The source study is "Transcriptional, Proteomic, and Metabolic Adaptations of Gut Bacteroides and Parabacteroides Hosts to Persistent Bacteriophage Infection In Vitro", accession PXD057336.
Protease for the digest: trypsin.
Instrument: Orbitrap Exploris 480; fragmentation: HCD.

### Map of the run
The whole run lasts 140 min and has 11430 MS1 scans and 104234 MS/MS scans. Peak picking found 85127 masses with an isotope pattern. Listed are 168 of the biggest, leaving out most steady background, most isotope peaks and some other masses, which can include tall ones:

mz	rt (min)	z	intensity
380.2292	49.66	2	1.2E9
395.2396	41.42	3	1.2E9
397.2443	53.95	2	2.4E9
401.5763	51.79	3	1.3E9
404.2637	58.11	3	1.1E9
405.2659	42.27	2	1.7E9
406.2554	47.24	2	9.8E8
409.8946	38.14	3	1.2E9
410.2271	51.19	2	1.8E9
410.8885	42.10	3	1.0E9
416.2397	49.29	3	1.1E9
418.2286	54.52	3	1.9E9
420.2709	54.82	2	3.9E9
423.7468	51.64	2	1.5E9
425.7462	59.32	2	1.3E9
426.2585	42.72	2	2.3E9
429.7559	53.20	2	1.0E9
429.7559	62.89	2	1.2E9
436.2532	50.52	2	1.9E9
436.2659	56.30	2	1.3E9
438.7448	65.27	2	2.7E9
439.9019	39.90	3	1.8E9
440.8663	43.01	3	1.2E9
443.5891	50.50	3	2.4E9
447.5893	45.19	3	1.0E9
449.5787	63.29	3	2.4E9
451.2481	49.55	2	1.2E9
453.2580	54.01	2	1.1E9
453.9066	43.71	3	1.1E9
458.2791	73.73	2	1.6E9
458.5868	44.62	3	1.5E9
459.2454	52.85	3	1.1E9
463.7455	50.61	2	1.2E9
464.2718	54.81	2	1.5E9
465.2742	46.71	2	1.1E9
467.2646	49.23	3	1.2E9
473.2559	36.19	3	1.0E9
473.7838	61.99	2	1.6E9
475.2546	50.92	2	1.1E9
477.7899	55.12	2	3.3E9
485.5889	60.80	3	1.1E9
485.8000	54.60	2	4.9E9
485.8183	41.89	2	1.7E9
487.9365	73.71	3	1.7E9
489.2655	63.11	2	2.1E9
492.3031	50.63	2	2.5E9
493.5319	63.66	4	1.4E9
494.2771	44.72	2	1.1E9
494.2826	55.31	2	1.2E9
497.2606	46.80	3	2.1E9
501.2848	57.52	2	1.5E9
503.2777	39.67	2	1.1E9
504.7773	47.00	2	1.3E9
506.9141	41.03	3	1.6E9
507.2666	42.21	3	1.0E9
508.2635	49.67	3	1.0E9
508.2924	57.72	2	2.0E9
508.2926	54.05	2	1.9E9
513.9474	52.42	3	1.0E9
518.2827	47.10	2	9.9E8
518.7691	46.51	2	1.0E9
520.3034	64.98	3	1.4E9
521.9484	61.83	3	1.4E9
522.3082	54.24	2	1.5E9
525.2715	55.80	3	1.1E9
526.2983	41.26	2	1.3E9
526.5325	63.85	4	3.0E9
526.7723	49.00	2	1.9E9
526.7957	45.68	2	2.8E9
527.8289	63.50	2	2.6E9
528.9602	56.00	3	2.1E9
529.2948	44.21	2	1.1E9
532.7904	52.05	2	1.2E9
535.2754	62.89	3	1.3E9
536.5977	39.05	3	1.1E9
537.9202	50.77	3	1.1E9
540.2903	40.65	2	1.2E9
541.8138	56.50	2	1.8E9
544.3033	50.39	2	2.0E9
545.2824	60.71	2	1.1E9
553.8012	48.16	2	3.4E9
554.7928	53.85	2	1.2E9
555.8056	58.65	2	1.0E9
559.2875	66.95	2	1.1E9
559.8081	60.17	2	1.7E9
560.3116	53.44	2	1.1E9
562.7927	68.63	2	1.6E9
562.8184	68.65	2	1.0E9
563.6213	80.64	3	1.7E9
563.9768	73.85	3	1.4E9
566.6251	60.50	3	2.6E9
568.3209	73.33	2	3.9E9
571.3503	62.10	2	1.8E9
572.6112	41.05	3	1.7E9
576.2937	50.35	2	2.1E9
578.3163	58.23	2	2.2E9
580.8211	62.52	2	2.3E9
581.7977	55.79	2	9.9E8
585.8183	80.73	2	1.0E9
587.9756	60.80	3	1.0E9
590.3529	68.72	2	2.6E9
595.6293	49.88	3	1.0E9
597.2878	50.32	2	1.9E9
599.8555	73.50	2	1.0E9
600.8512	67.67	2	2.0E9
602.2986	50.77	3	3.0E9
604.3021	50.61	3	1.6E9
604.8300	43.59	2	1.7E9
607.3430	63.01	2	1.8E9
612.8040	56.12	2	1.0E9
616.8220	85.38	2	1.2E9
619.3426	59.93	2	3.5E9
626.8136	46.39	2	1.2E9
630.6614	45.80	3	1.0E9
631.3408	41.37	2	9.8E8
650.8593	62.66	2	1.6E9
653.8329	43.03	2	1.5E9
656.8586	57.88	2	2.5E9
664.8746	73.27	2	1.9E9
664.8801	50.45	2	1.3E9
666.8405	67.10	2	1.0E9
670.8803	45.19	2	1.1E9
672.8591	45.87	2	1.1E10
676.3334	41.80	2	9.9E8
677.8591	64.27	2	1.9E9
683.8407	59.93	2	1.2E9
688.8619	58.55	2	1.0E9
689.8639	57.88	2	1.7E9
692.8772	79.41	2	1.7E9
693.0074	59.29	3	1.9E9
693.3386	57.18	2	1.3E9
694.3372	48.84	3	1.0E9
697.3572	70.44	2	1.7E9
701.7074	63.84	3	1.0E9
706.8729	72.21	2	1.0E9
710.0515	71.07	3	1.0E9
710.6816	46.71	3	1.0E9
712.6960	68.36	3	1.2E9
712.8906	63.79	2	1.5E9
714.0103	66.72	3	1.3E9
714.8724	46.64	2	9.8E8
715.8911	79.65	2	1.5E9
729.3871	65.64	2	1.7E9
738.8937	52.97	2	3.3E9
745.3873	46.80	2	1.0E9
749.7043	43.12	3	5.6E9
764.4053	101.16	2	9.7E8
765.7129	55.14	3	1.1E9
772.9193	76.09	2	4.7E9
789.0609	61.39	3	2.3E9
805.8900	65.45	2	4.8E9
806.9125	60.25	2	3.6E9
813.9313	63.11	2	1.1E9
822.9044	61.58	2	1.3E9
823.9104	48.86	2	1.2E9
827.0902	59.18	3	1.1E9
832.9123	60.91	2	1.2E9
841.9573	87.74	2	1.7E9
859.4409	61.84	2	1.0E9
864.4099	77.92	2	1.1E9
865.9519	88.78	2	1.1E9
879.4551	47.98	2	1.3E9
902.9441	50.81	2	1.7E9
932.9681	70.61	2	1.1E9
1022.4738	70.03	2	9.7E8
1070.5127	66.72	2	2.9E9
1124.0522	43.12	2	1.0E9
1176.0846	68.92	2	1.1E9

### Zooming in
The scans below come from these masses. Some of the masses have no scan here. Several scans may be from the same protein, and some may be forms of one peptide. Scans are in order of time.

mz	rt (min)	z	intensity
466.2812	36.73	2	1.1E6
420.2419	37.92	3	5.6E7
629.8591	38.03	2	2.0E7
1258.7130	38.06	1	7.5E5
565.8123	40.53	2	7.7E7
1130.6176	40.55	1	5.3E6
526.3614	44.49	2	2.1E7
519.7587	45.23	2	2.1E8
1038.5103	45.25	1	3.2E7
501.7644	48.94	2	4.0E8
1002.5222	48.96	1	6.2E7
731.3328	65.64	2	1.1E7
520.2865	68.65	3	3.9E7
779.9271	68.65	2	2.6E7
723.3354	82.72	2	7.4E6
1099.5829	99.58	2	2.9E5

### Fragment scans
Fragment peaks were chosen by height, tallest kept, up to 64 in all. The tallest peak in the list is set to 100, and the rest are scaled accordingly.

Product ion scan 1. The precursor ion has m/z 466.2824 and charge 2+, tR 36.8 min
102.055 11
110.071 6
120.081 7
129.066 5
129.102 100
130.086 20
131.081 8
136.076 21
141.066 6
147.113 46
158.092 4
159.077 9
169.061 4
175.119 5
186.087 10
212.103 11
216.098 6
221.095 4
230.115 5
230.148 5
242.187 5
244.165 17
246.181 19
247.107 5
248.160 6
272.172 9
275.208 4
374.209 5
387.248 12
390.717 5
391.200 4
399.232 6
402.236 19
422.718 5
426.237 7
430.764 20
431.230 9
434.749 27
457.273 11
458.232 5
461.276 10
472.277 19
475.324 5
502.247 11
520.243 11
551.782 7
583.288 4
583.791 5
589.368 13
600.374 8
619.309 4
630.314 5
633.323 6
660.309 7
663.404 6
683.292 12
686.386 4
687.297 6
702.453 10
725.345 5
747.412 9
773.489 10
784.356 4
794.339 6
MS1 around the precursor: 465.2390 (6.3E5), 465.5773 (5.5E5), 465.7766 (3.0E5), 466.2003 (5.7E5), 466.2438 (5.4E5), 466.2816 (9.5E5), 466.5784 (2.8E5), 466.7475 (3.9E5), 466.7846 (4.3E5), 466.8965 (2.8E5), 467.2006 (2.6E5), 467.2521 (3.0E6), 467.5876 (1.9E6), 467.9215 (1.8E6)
Top candidate: ASALKSQVK
Reliability: almost certain, 99%
From: Trigger factor (tig, A0A414ZV32, Bacteroides intestinalis)
Explained peaks: y(1)-H2O = 129.102, y(1)-NH3 = 130.086, a(2) = 131.081, b(2)-H2O = 141.066, y(1) = 147.113, b(2) = 159.077, b(3)-H2O = 212.103, b(3) = 230.115, y(2) = 246.181, y(7) 2+ = 387.248, y(8) 2+ = 430.764, p-H2O 2+ = 457.273, y(4) = 461.276, y(5) = 589.368, b(7) = 686.386, y(6) = 702.453, y(7) = 773.489

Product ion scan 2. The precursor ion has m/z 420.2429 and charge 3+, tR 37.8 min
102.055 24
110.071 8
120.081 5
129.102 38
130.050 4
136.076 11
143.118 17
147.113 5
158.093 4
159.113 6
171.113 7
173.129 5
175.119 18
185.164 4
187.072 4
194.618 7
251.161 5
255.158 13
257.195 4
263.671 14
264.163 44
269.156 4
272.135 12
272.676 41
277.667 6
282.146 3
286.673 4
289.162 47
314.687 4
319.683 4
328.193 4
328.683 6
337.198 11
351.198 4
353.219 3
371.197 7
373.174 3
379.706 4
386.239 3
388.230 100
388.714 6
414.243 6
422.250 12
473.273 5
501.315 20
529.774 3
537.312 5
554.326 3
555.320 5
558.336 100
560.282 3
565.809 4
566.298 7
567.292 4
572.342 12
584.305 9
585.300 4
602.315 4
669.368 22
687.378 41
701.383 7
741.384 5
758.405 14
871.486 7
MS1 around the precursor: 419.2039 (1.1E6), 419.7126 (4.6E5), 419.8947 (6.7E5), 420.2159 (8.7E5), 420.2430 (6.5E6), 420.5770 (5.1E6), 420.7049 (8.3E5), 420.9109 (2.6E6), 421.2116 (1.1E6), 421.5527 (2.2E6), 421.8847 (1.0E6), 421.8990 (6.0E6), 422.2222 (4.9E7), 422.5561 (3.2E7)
Top candidate: KKESVEGLVNR
Reliability: almost certain, 99%
From: Trigger factor (tig, A0A414ZV32, Bacteroides intestinalis)
Explained peaks: E immonium = 102.055, b(2) 2+ = 129.102, int GL-CO = 143.118, y(1)-NH3 = 158.093, int GL = 171.113, y(1) = 175.119, int EG = 187.072, y(3) 2+ = 194.618, y(4) 2+ = 251.161, b(2) = 257.195, y(2)-NH3 = 272.135, b(5)-H2O 2+ = 277.667, b(5) 2+ = 286.673, y(2) = 289.162, b(6) 2+ = 351.198, int SVEG = 373.174, b(7) 2+ = 379.706, b(3) = 386.239, y(3) = 388.230, p-H2O 3+ = 414.243, b(4) = 473.273, y(4) = 501.315, b(5)-H2O = 554.326, y(5) = 558.336, y(10) 2+ = 565.809, b(5) = 572.342, y(6)-H2O = 669.368, y(6) = 687.378, b(6) = 701.383, b(7)-NH3 = 741.384, b(7) = 758.405, b(8) = 871.486

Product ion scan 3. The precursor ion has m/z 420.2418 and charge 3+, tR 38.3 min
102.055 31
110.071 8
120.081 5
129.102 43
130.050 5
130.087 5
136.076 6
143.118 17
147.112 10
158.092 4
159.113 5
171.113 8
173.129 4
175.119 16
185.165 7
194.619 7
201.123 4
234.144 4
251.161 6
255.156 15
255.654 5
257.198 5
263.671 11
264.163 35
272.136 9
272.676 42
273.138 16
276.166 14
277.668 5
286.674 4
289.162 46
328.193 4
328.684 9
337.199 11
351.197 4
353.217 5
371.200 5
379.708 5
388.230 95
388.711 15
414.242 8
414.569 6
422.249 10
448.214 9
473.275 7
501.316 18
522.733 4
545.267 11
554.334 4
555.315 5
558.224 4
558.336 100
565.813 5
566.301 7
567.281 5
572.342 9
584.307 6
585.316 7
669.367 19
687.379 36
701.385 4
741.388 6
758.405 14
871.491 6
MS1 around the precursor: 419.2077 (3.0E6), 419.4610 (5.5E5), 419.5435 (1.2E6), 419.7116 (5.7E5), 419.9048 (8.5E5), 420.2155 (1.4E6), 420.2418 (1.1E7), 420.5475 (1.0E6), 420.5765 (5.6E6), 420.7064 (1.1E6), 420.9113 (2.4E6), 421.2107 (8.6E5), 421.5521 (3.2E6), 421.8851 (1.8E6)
Same precursor as scan 2 and at about the same time. The peaks in common include that scan's y(2), y(3), y(3) 2+, y(4), y(4) 2+, y(5), y(6) and y(10) 2+.
Top candidate: KKESVEGLVNR
Reliability: almost certain, 99%
From: Trigger factor (tig, A0A414ZV32, Bacteroides intestinalis)
Explained peaks: E immonium = 102.055, b(2) 2+ = 129.102, int GL-CO = 143.118, y(1)-NH3 = 158.092, int GL = 171.113, y(1) = 175.119, y(3) 2+ = 194.619, y(4) 2+ = 251.161, b(2) = 257.198, y(2)-NH3 = 272.136, b(5)-H2O 2+ = 277.668, b(5) 2+ = 286.674, y(2) = 289.162, b(6) 2+ = 351.197, y(3)-NH3 = 371.200, b(7) 2+ = 379.708, y(3) = 388.230, p-H2O 3+ = 414.242, p-NH3 3+ = 414.569, b(4) = 473.275, y(4) = 501.316, b(5)-H2O = 554.334, b(5)-NH3 = 555.315, y(5) = 558.336, y(10) 2+ = 565.813, b(5) = 572.342, y(6)-H2O = 669.367, y(6) = 687.379, b(6) = 701.385, b(7) = 758.405, b(8) = 871.491

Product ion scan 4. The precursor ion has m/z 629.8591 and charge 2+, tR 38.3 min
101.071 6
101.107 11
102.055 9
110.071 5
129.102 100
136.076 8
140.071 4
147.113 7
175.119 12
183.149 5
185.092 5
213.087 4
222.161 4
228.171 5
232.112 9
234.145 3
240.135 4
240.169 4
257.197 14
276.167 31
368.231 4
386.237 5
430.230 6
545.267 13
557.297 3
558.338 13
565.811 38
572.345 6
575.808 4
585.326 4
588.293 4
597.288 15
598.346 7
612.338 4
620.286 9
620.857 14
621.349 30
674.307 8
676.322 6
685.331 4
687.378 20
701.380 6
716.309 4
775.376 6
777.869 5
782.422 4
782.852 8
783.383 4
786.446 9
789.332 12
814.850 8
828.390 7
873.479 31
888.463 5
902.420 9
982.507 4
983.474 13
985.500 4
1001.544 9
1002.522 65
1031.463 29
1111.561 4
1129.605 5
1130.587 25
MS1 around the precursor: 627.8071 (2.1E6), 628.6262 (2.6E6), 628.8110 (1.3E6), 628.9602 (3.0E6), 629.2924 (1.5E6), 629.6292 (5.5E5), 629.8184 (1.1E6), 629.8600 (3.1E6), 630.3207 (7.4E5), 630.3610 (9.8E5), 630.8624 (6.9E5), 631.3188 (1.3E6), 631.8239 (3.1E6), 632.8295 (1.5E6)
The same neutral mass as scan 3, in a different charge state and at about the same time. Recurring here: that scan's b(2), b(5), b(6), y(1), y(5), y(6) and y(10) 2+.
Top candidate: KKESVEGLVNR
Reliability: almost certain, 99%
From: Trigger factor (tig, A0A414ZV32, Bacteroides intestinalis)
Explained peaks: a(1) = 101.107, E immonium = 102.055, y(1) = 175.119, b(2)-NH3 = 240.169, b(2) = 257.197, b(3)-H2O = 368.231, b(3) = 386.237, y(10)-NH3 2+ = 557.297, y(5) = 558.338, y(10) 2+ = 565.811, b(5) = 572.345, p-H2O 2+ = 620.857, p-NH3 2+ = 621.349, y(6) = 687.378, b(6) = 701.380, y(7) = 786.446, y(8) = 873.479, y(9)-NH3 = 985.500, y(9) = 1002.522
Probably mixed in: KVEIDEPGDTR/2 at m/z 629.82, with b(2) = 228.171, y(2) = 276.167, y(5) = 545.267, b(5) = 585.326, y(6) = 674.307, y(7) = 789.332, y(8) = 902.420, b(9) = 983.474, y(9) = 1031.463

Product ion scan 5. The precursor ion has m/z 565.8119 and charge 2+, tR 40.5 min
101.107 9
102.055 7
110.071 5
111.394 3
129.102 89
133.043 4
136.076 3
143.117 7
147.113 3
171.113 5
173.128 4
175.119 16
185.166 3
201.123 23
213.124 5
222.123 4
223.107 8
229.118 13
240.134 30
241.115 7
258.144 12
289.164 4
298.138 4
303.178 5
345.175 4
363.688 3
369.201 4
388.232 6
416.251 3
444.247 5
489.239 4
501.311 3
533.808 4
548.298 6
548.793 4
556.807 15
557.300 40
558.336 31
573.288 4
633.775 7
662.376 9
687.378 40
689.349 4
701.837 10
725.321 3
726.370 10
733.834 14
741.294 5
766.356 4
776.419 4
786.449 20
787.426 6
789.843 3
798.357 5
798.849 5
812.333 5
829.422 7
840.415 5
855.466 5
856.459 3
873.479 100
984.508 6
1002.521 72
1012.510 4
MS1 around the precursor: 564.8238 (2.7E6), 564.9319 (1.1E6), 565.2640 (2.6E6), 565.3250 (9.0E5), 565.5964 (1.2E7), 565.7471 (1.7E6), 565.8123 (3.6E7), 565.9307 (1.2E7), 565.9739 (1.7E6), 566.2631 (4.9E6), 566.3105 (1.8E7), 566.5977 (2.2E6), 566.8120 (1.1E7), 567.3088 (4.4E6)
Compared with scan 3, the neutral mass is about 128.09 Da lighter. The peaks in common include that scan's y(1), y(2), y(3), y(4), y(5) and y(6). Shifted by that mass: that scan's b(4) to 345.175 (b(3) here), b(5) to 444.247 (b(4) here), b(6) to 573.288 (b(5) here).
Top candidate: KESVEGLVNR
Reliability: almost certain, 99%
From: Trigger factor (tig, A0A414ZV32, Bacteroides intestinalis)
Explained peaks: a(1) = 101.107, E immonium = 102.055, int GL-CO = 143.117, int GL = 171.113, y(1) = 175.119, int VE-CO = 201.123, int VE = 229.118, b(2)-H2O = 240.134, b(2)-NH3 = 241.115, b(2) = 258.144, y(2) = 289.164, b(3) = 345.175, b(7)-NH3 2+ = 363.688, y(3) = 388.232, a(4) = 416.251, b(4) = 444.247, y(4) = 501.311, p-H2O 2+ = 556.807, p-NH3 2+ = 557.300, y(5) = 558.336, b(5) = 573.288, y(6) = 687.378, b(7)-NH3 = 726.370, y(7) = 786.449, y(8)-H2O = 855.466, y(8)-NH3 = 856.459, y(8) = 873.479, y(9)-H2O = 984.508, y(9) = 1002.521

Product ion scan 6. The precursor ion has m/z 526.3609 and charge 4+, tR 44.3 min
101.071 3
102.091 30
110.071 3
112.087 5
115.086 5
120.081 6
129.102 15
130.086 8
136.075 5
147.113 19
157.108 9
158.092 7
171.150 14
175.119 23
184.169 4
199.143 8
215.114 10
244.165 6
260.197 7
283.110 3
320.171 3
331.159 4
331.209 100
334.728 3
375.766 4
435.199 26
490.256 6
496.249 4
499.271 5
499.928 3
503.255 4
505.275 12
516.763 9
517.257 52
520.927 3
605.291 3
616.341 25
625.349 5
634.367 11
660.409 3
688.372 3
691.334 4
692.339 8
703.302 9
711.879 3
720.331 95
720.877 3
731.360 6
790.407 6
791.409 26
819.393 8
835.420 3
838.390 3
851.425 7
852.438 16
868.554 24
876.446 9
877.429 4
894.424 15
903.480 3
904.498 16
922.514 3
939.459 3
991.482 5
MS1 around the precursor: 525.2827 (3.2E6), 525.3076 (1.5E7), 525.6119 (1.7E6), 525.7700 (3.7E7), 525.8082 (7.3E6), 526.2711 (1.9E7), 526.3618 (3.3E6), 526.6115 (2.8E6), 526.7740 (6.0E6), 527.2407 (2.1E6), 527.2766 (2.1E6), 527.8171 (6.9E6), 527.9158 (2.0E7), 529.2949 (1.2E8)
Top candidate: no reliable match
A peptide near this m/z would explain some peaks: RYDLGDVGR/2 at m/z 525.77, with y(1) = 175.119, b(2) = 320.171, y(3) = 331.209, b(3) = 435.199, y(5) = 503.255, y(6) = 616.341, b(6) = 720.331

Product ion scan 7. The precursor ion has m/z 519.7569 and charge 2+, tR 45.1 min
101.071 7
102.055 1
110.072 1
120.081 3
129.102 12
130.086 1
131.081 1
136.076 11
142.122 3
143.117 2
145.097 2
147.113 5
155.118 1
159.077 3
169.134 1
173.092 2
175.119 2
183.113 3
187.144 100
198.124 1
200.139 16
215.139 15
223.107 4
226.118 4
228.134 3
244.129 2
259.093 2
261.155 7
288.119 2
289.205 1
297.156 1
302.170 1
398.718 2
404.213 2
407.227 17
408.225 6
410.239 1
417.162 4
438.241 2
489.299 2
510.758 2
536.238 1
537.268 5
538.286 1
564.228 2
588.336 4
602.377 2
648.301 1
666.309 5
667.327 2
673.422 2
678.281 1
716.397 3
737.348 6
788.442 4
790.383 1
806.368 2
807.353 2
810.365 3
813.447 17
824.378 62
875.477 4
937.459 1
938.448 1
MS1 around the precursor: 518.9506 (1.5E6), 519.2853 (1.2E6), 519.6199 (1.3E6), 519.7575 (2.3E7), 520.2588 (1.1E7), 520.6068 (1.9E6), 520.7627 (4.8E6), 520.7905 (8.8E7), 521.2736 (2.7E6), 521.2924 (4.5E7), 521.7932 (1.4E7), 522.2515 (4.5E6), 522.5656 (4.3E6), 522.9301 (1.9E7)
Top candidate: TISAEEFNK
Reliability: almost certain, 99%
From: Trigger factor (tig, A0A414ZV32, Bacteroides intestinalis)
Explained peaks: E immonium = 102.055, F immonium = 120.081, y(1)-H2O = 129.102, y(1)-NH3 = 130.086, int SA-CO = 131.081, y(1) = 147.113, int SA = 159.077, a(2) = 187.144, b(2) = 215.139, y(2)-NH3 = 244.129, int EE = 259.093, y(2) = 261.155, int SAE = 288.119, b(3) = 302.170, y(3) = 408.225, int SAEE = 417.162, p-H2O 2+ = 510.758, y(4) = 537.268, y(5)-H2O = 648.301, y(5) = 666.309, y(6) = 737.348, y(7)-H2O = 806.368, y(7)-NH3 = 807.353, y(7) = 824.378, y(8) = 937.459

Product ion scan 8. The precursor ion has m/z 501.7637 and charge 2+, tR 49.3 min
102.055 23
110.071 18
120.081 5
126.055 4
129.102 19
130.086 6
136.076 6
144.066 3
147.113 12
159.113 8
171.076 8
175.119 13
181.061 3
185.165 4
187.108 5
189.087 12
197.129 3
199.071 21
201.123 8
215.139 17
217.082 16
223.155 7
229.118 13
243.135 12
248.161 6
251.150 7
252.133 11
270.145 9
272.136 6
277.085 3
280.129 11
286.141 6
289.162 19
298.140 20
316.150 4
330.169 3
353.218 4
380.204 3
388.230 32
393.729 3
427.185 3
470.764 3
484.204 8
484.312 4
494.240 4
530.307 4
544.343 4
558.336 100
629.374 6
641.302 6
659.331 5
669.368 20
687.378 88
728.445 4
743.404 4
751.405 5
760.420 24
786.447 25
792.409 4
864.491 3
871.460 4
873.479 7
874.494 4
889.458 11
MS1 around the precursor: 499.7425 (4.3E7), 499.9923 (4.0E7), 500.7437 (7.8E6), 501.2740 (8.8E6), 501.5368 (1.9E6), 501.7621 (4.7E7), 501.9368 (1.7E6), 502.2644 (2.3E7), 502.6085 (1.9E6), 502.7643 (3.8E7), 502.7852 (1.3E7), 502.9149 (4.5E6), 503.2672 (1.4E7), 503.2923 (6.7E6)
Relative to scan 5, the neutral mass is about 128.10 Da lighter. Shared peaks include scan 5's y(1), y(2), y(3), y(5), y(6), y(7) and y(8). Moved by the same mass: scan 5's b(3) to 217.082 (b(2) here), b(4) to 316.150 (b(3) here).
Top candidate: ESVEGLVNR
Reliability: almost certain, 99%
From: Trigger factor (tig, A0A414ZV32, Bacteroides intestinalis)
Explained peaks: a(1) = 102.055, int SV-CO = 159.113, y(1) = 175.119, int SV = 187.108, a(2) = 189.087, b(2)-H2O = 199.071, int VE-CO = 201.123, b(2) = 217.082, int VE = 229.118, y(2)-NH3 = 272.136, int VEG = 286.141, y(2) = 289.162, b(3)-H2O = 298.140, b(3) = 316.150, y(3) = 388.230, y(7) 2+ = 393.729, b(4)-H2O = 427.185, b(5)-H2O = 484.204, y(5) = 558.336, y(6)-H2O = 669.368, y(6) = 687.378, y(7) = 786.447, y(8) = 873.479

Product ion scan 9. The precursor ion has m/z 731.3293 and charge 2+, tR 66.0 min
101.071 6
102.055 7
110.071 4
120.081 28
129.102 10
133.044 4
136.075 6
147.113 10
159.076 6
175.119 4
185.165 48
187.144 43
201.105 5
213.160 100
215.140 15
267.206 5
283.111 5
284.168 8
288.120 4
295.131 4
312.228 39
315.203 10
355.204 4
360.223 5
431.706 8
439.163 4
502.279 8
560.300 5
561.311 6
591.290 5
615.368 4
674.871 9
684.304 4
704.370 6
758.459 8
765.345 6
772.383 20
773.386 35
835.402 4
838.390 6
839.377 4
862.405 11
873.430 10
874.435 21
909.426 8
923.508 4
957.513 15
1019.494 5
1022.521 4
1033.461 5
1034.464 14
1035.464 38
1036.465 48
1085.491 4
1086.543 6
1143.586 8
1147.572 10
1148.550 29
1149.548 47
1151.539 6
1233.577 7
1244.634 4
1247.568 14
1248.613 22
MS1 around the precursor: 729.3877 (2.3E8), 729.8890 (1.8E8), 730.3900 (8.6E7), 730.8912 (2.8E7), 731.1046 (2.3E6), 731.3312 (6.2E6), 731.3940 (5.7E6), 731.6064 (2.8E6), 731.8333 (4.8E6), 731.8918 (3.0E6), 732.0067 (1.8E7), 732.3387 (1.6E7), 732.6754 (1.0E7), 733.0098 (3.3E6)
Top candidate: TISAEEFNKM[Oxidation]FE
Reliability: highly likely, 90%
From: Trigger factor (tig, A0A414ZV32, Bacteroides intestinalis)
Explained peaks: E immonium = 102.055, F immonium = 120.081, a(2) = 187.144, b(2) = 215.140, y(2) = 295.131, b(4)-H2O = 355.204, y(5) = 684.304

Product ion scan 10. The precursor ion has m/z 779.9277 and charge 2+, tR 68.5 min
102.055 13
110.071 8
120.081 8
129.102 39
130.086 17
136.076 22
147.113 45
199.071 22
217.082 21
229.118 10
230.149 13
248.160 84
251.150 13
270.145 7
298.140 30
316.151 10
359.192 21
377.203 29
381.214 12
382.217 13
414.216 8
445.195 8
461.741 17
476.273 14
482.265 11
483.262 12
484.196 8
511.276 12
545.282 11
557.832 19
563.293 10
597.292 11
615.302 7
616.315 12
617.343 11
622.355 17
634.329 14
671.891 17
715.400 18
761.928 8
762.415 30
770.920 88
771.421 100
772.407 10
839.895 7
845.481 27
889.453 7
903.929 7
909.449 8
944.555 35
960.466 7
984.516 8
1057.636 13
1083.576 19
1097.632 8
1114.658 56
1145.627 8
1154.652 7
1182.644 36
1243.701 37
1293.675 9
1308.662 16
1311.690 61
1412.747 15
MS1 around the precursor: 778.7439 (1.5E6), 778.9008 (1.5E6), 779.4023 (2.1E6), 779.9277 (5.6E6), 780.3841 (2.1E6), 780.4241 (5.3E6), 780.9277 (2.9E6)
Against scan 8, this peptide measures about 556.33 Da heavier. The peaks in common include that scan's b(2) and b(3). Moved by the same mass, divided by the ion's charge: scan 8's y(2) to 845.481 (y(7) here), y(3) to 944.555 (y(8) here), y(5) to 1114.658 (y(10) here), y(6) to 1243.701 (y(11) here), y(7) 2+ to 671.891 (y(12) 2+ here).
Top candidate: ESVEGLVNRVVETK
Reliability: almost certain, 99%
From: Trigger factor (tig, A0A414ZV32, Bacteroides intestinalis)
Explained peaks: a(1) = 102.055, y(1)-H2O = 129.102, y(1)-NH3 = 130.086, y(1) = 147.113, b(2)-H2O = 199.071, b(2) = 217.082, int VE = 229.118, y(2)-H2O = 230.149, y(2) = 248.160, b(3)-H2O = 298.140, b(3) = 316.151, y(3)-H2O = 359.192, y(3) = 377.203, b(4) = 445.195, y(4) = 476.273, y(10) 2+ = 557.832, b(6)-H2O = 597.292, b(6) = 615.302, y(11) 2+ = 622.355, y(12) 2+ = 671.891, y(13) 2+ = 715.400, p-H2O 2+ = 770.920, p-NH3 2+ = 771.421, y(7) = 845.481, y(8) = 944.555, b(9) = 984.516, y(9) = 1057.636, b(10) = 1083.576, y(10)-NH3 = 1097.632, y(10) = 1114.658, a(11) = 1154.652, b(11) = 1182.644, y(11) = 1243.701, b(12)-H2O = 1293.675, b(12) = 1311.690, b(13) = 1412.747

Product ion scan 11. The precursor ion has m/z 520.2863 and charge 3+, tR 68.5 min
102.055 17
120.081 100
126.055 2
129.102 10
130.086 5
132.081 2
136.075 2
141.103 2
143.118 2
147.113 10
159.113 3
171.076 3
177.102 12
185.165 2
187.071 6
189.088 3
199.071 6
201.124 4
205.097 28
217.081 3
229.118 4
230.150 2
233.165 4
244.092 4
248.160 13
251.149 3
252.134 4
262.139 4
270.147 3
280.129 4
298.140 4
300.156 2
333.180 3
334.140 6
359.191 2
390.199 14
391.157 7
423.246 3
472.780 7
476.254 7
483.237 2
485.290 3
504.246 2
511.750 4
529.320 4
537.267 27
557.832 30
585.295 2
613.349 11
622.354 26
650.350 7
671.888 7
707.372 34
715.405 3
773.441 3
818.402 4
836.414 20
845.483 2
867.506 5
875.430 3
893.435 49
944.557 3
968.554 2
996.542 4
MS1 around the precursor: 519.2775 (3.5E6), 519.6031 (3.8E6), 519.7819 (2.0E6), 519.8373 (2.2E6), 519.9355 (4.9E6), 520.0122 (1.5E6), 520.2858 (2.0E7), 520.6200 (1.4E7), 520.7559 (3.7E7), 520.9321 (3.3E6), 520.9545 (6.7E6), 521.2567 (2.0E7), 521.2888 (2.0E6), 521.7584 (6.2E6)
The same neutral mass as scan 10, at another charge and at about the same time. Recurring here: scan 10's y(1), y(2), y(7), y(8), y(10) 2+, y(11) 2+, y(12) 2+ and y(13) 2+.
Top candidate: ESVEGLVNRVVETK
Reliability: almost certain, 99%
From: Trigger factor (tig, A0A414ZV32, Bacteroides intestinalis)
Explained peaks: a(1) = 102.055, y(1)-H2O = 129.102, y(1)-NH3 = 130.086, y(1) = 147.113, a(2) = 189.088, b(2)-H2O = 199.071, b(2) = 217.081, y(2)-H2O = 230.150, y(2) = 248.160, b(3)-H2O = 298.140, int EGL = 300.156, y(3)-H2O = 359.191, y(7) 2+ = 423.246, y(8) 2+ = 472.780, y(9) 2+ = 529.320, y(10) 2+ = 557.832, y(11)-H2O 2+ = 613.349, y(11) 2+ = 622.354, y(12) 2+ = 671.888, y(13) 2+ = 715.405, y(7) = 845.483, y(8) = 944.557
Probably mixed in: FGEGIFGADK/2 at m/z 520.76, with b(2) = 205.097, y(2) = 262.139, b(3) = 334.140, y(4) = 390.199, b(5) = 504.246, y(5) = 537.267, y(6) = 650.350, y(7) = 707.372, y(8) = 836.414, y(9) = 893.435

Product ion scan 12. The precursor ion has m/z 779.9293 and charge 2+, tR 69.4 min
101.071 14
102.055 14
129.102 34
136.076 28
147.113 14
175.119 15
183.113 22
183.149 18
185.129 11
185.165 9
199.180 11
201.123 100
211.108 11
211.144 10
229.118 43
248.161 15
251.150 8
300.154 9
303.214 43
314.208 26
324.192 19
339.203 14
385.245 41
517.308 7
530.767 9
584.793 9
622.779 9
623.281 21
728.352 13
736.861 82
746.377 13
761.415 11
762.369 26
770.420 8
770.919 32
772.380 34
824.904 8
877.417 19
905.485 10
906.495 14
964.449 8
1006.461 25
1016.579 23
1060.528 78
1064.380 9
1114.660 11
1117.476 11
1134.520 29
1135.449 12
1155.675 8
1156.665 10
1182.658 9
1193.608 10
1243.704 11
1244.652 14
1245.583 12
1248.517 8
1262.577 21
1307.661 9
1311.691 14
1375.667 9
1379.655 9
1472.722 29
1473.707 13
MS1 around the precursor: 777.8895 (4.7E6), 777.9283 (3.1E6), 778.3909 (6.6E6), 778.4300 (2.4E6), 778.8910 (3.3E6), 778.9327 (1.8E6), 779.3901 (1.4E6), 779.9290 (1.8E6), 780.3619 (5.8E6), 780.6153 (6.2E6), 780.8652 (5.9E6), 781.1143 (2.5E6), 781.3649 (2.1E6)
The same precursor as scan 10. Recurring here: scan 10's b(11), b(12), y(1), y(2), y(10) and y(11).
Top candidate: ESVEGLVNRVVETK
Reliability: about even, 50%
Lower-ranked matches: SLIAIPSLSRDEEK via the M+1 peak - less likely, 15%; EVSEGLVNRVVETK - less likely, 10%; something unlisted - less likely, 25%
From: Trigger factor (tig, A0A414ZV32, Bacteroides intestinalis), if the peptide is right
Explained peaks for the first candidate: a(1) = 102.055, y(1)-H2O = 129.102, y(1) = 147.113, y(2) = 248.161, p-H2O 2+ = 770.919, y(10) = 1114.660, b(11) = 1182.658, y(11) = 1243.704, b(12) = 1311.691

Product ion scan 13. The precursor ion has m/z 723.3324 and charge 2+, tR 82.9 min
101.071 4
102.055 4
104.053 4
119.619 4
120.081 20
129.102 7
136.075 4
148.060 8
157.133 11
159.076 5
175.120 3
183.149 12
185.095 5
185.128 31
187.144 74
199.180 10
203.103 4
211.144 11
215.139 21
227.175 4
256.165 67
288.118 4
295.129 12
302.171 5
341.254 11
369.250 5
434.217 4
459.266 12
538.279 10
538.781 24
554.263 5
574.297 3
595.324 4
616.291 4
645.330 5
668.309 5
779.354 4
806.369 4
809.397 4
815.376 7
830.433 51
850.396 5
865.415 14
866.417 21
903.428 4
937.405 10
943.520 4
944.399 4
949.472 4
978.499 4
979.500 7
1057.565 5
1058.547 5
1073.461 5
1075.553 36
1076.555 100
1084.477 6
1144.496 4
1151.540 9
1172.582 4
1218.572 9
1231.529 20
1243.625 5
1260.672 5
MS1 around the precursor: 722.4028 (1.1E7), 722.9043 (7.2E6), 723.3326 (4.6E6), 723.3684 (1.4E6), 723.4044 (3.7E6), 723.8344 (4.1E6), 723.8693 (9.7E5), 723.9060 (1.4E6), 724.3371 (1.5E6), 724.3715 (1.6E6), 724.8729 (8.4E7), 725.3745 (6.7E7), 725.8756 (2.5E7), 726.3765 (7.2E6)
Compared with scan 9, the neutral mass is about 15.99 Da lighter. Shared peaks include that scan's b(2) and y(2). Moved by the same mass: that scan's y(5) to 668.309.
Top candidate: TISAEEFNKMFE
Reliability: almost certain, 99%
From: Trigger factor (tig, A0A414ZV32, Bacteroides intestinalis)
Explained peaks: E immonium = 102.055, M immonium = 104.053, F immonium = 120.081, y(1) = 148.060, a(2) = 187.144, b(2) = 215.139, int SAE = 288.118, y(2) = 295.129, b(3) = 302.171, y(4) = 554.263, y(5) = 668.309, y(6) = 815.376, y(8) = 1073.461, y(9) = 1144.496, b(10) = 1151.540, y(10) = 1231.529
Probably mixed in: IAAIPIGYADGLNR/2 at m/z 722.40, with y(1) = 175.120, b(2) = 185.128, b(3) = 256.165, b(4) = 369.250, y(4) = 459.266, y(5) = 574.297, y(6) = 645.330, y(8) = 865.415, y(9) = 978.499, y(10) = 1075.553

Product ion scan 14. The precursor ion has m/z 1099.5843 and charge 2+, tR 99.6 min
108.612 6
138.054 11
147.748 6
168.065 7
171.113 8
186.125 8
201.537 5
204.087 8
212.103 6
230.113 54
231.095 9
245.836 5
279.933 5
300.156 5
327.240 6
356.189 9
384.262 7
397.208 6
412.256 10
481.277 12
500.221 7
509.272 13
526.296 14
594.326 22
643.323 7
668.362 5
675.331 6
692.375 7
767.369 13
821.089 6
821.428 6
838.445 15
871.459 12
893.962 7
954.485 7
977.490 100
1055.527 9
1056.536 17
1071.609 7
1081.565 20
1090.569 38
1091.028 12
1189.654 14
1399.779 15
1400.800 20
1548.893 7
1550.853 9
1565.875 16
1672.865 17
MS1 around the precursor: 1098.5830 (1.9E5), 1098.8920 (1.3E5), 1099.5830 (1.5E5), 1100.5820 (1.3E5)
Top candidate: no confident match

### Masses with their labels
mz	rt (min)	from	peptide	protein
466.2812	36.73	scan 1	ASALKSQVK	tig
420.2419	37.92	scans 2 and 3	KKESVEGLVNR	tig
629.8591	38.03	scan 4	KKESVEGLVNR	tig
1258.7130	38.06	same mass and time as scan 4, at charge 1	KKESVEGLVNR	tig
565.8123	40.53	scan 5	KESVEGLVNR	tig
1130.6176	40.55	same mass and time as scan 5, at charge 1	KESVEGLVNR	tig
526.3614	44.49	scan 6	not assigned	-
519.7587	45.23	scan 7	TISAEEFNK	tig
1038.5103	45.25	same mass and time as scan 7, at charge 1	TISAEEFNK	tig
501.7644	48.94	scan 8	ESVEGLVNR	tig
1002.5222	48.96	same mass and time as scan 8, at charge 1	ESVEGLVNR	tig
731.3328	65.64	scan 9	TISAEEFNKM[Oxidation]FE	tig
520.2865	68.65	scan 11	ESVEGLVNRVVETK	tig
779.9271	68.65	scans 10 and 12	ESVEGLVNRVVETK	tig
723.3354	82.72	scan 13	TISAEEFNKMFE	tig
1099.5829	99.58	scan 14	not assigned	-

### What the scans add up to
- Scans 1, 2, 3, 4, 5, 7, 8, 9, 10, 11 and 13: 7 peptides of Trigger factor (tig, A0A414ZV32, Bacteroides intestinalis). These scans cover residues 410-425, 427-435 and 440-451 of its 451 residues. Scan 12 may belong here too.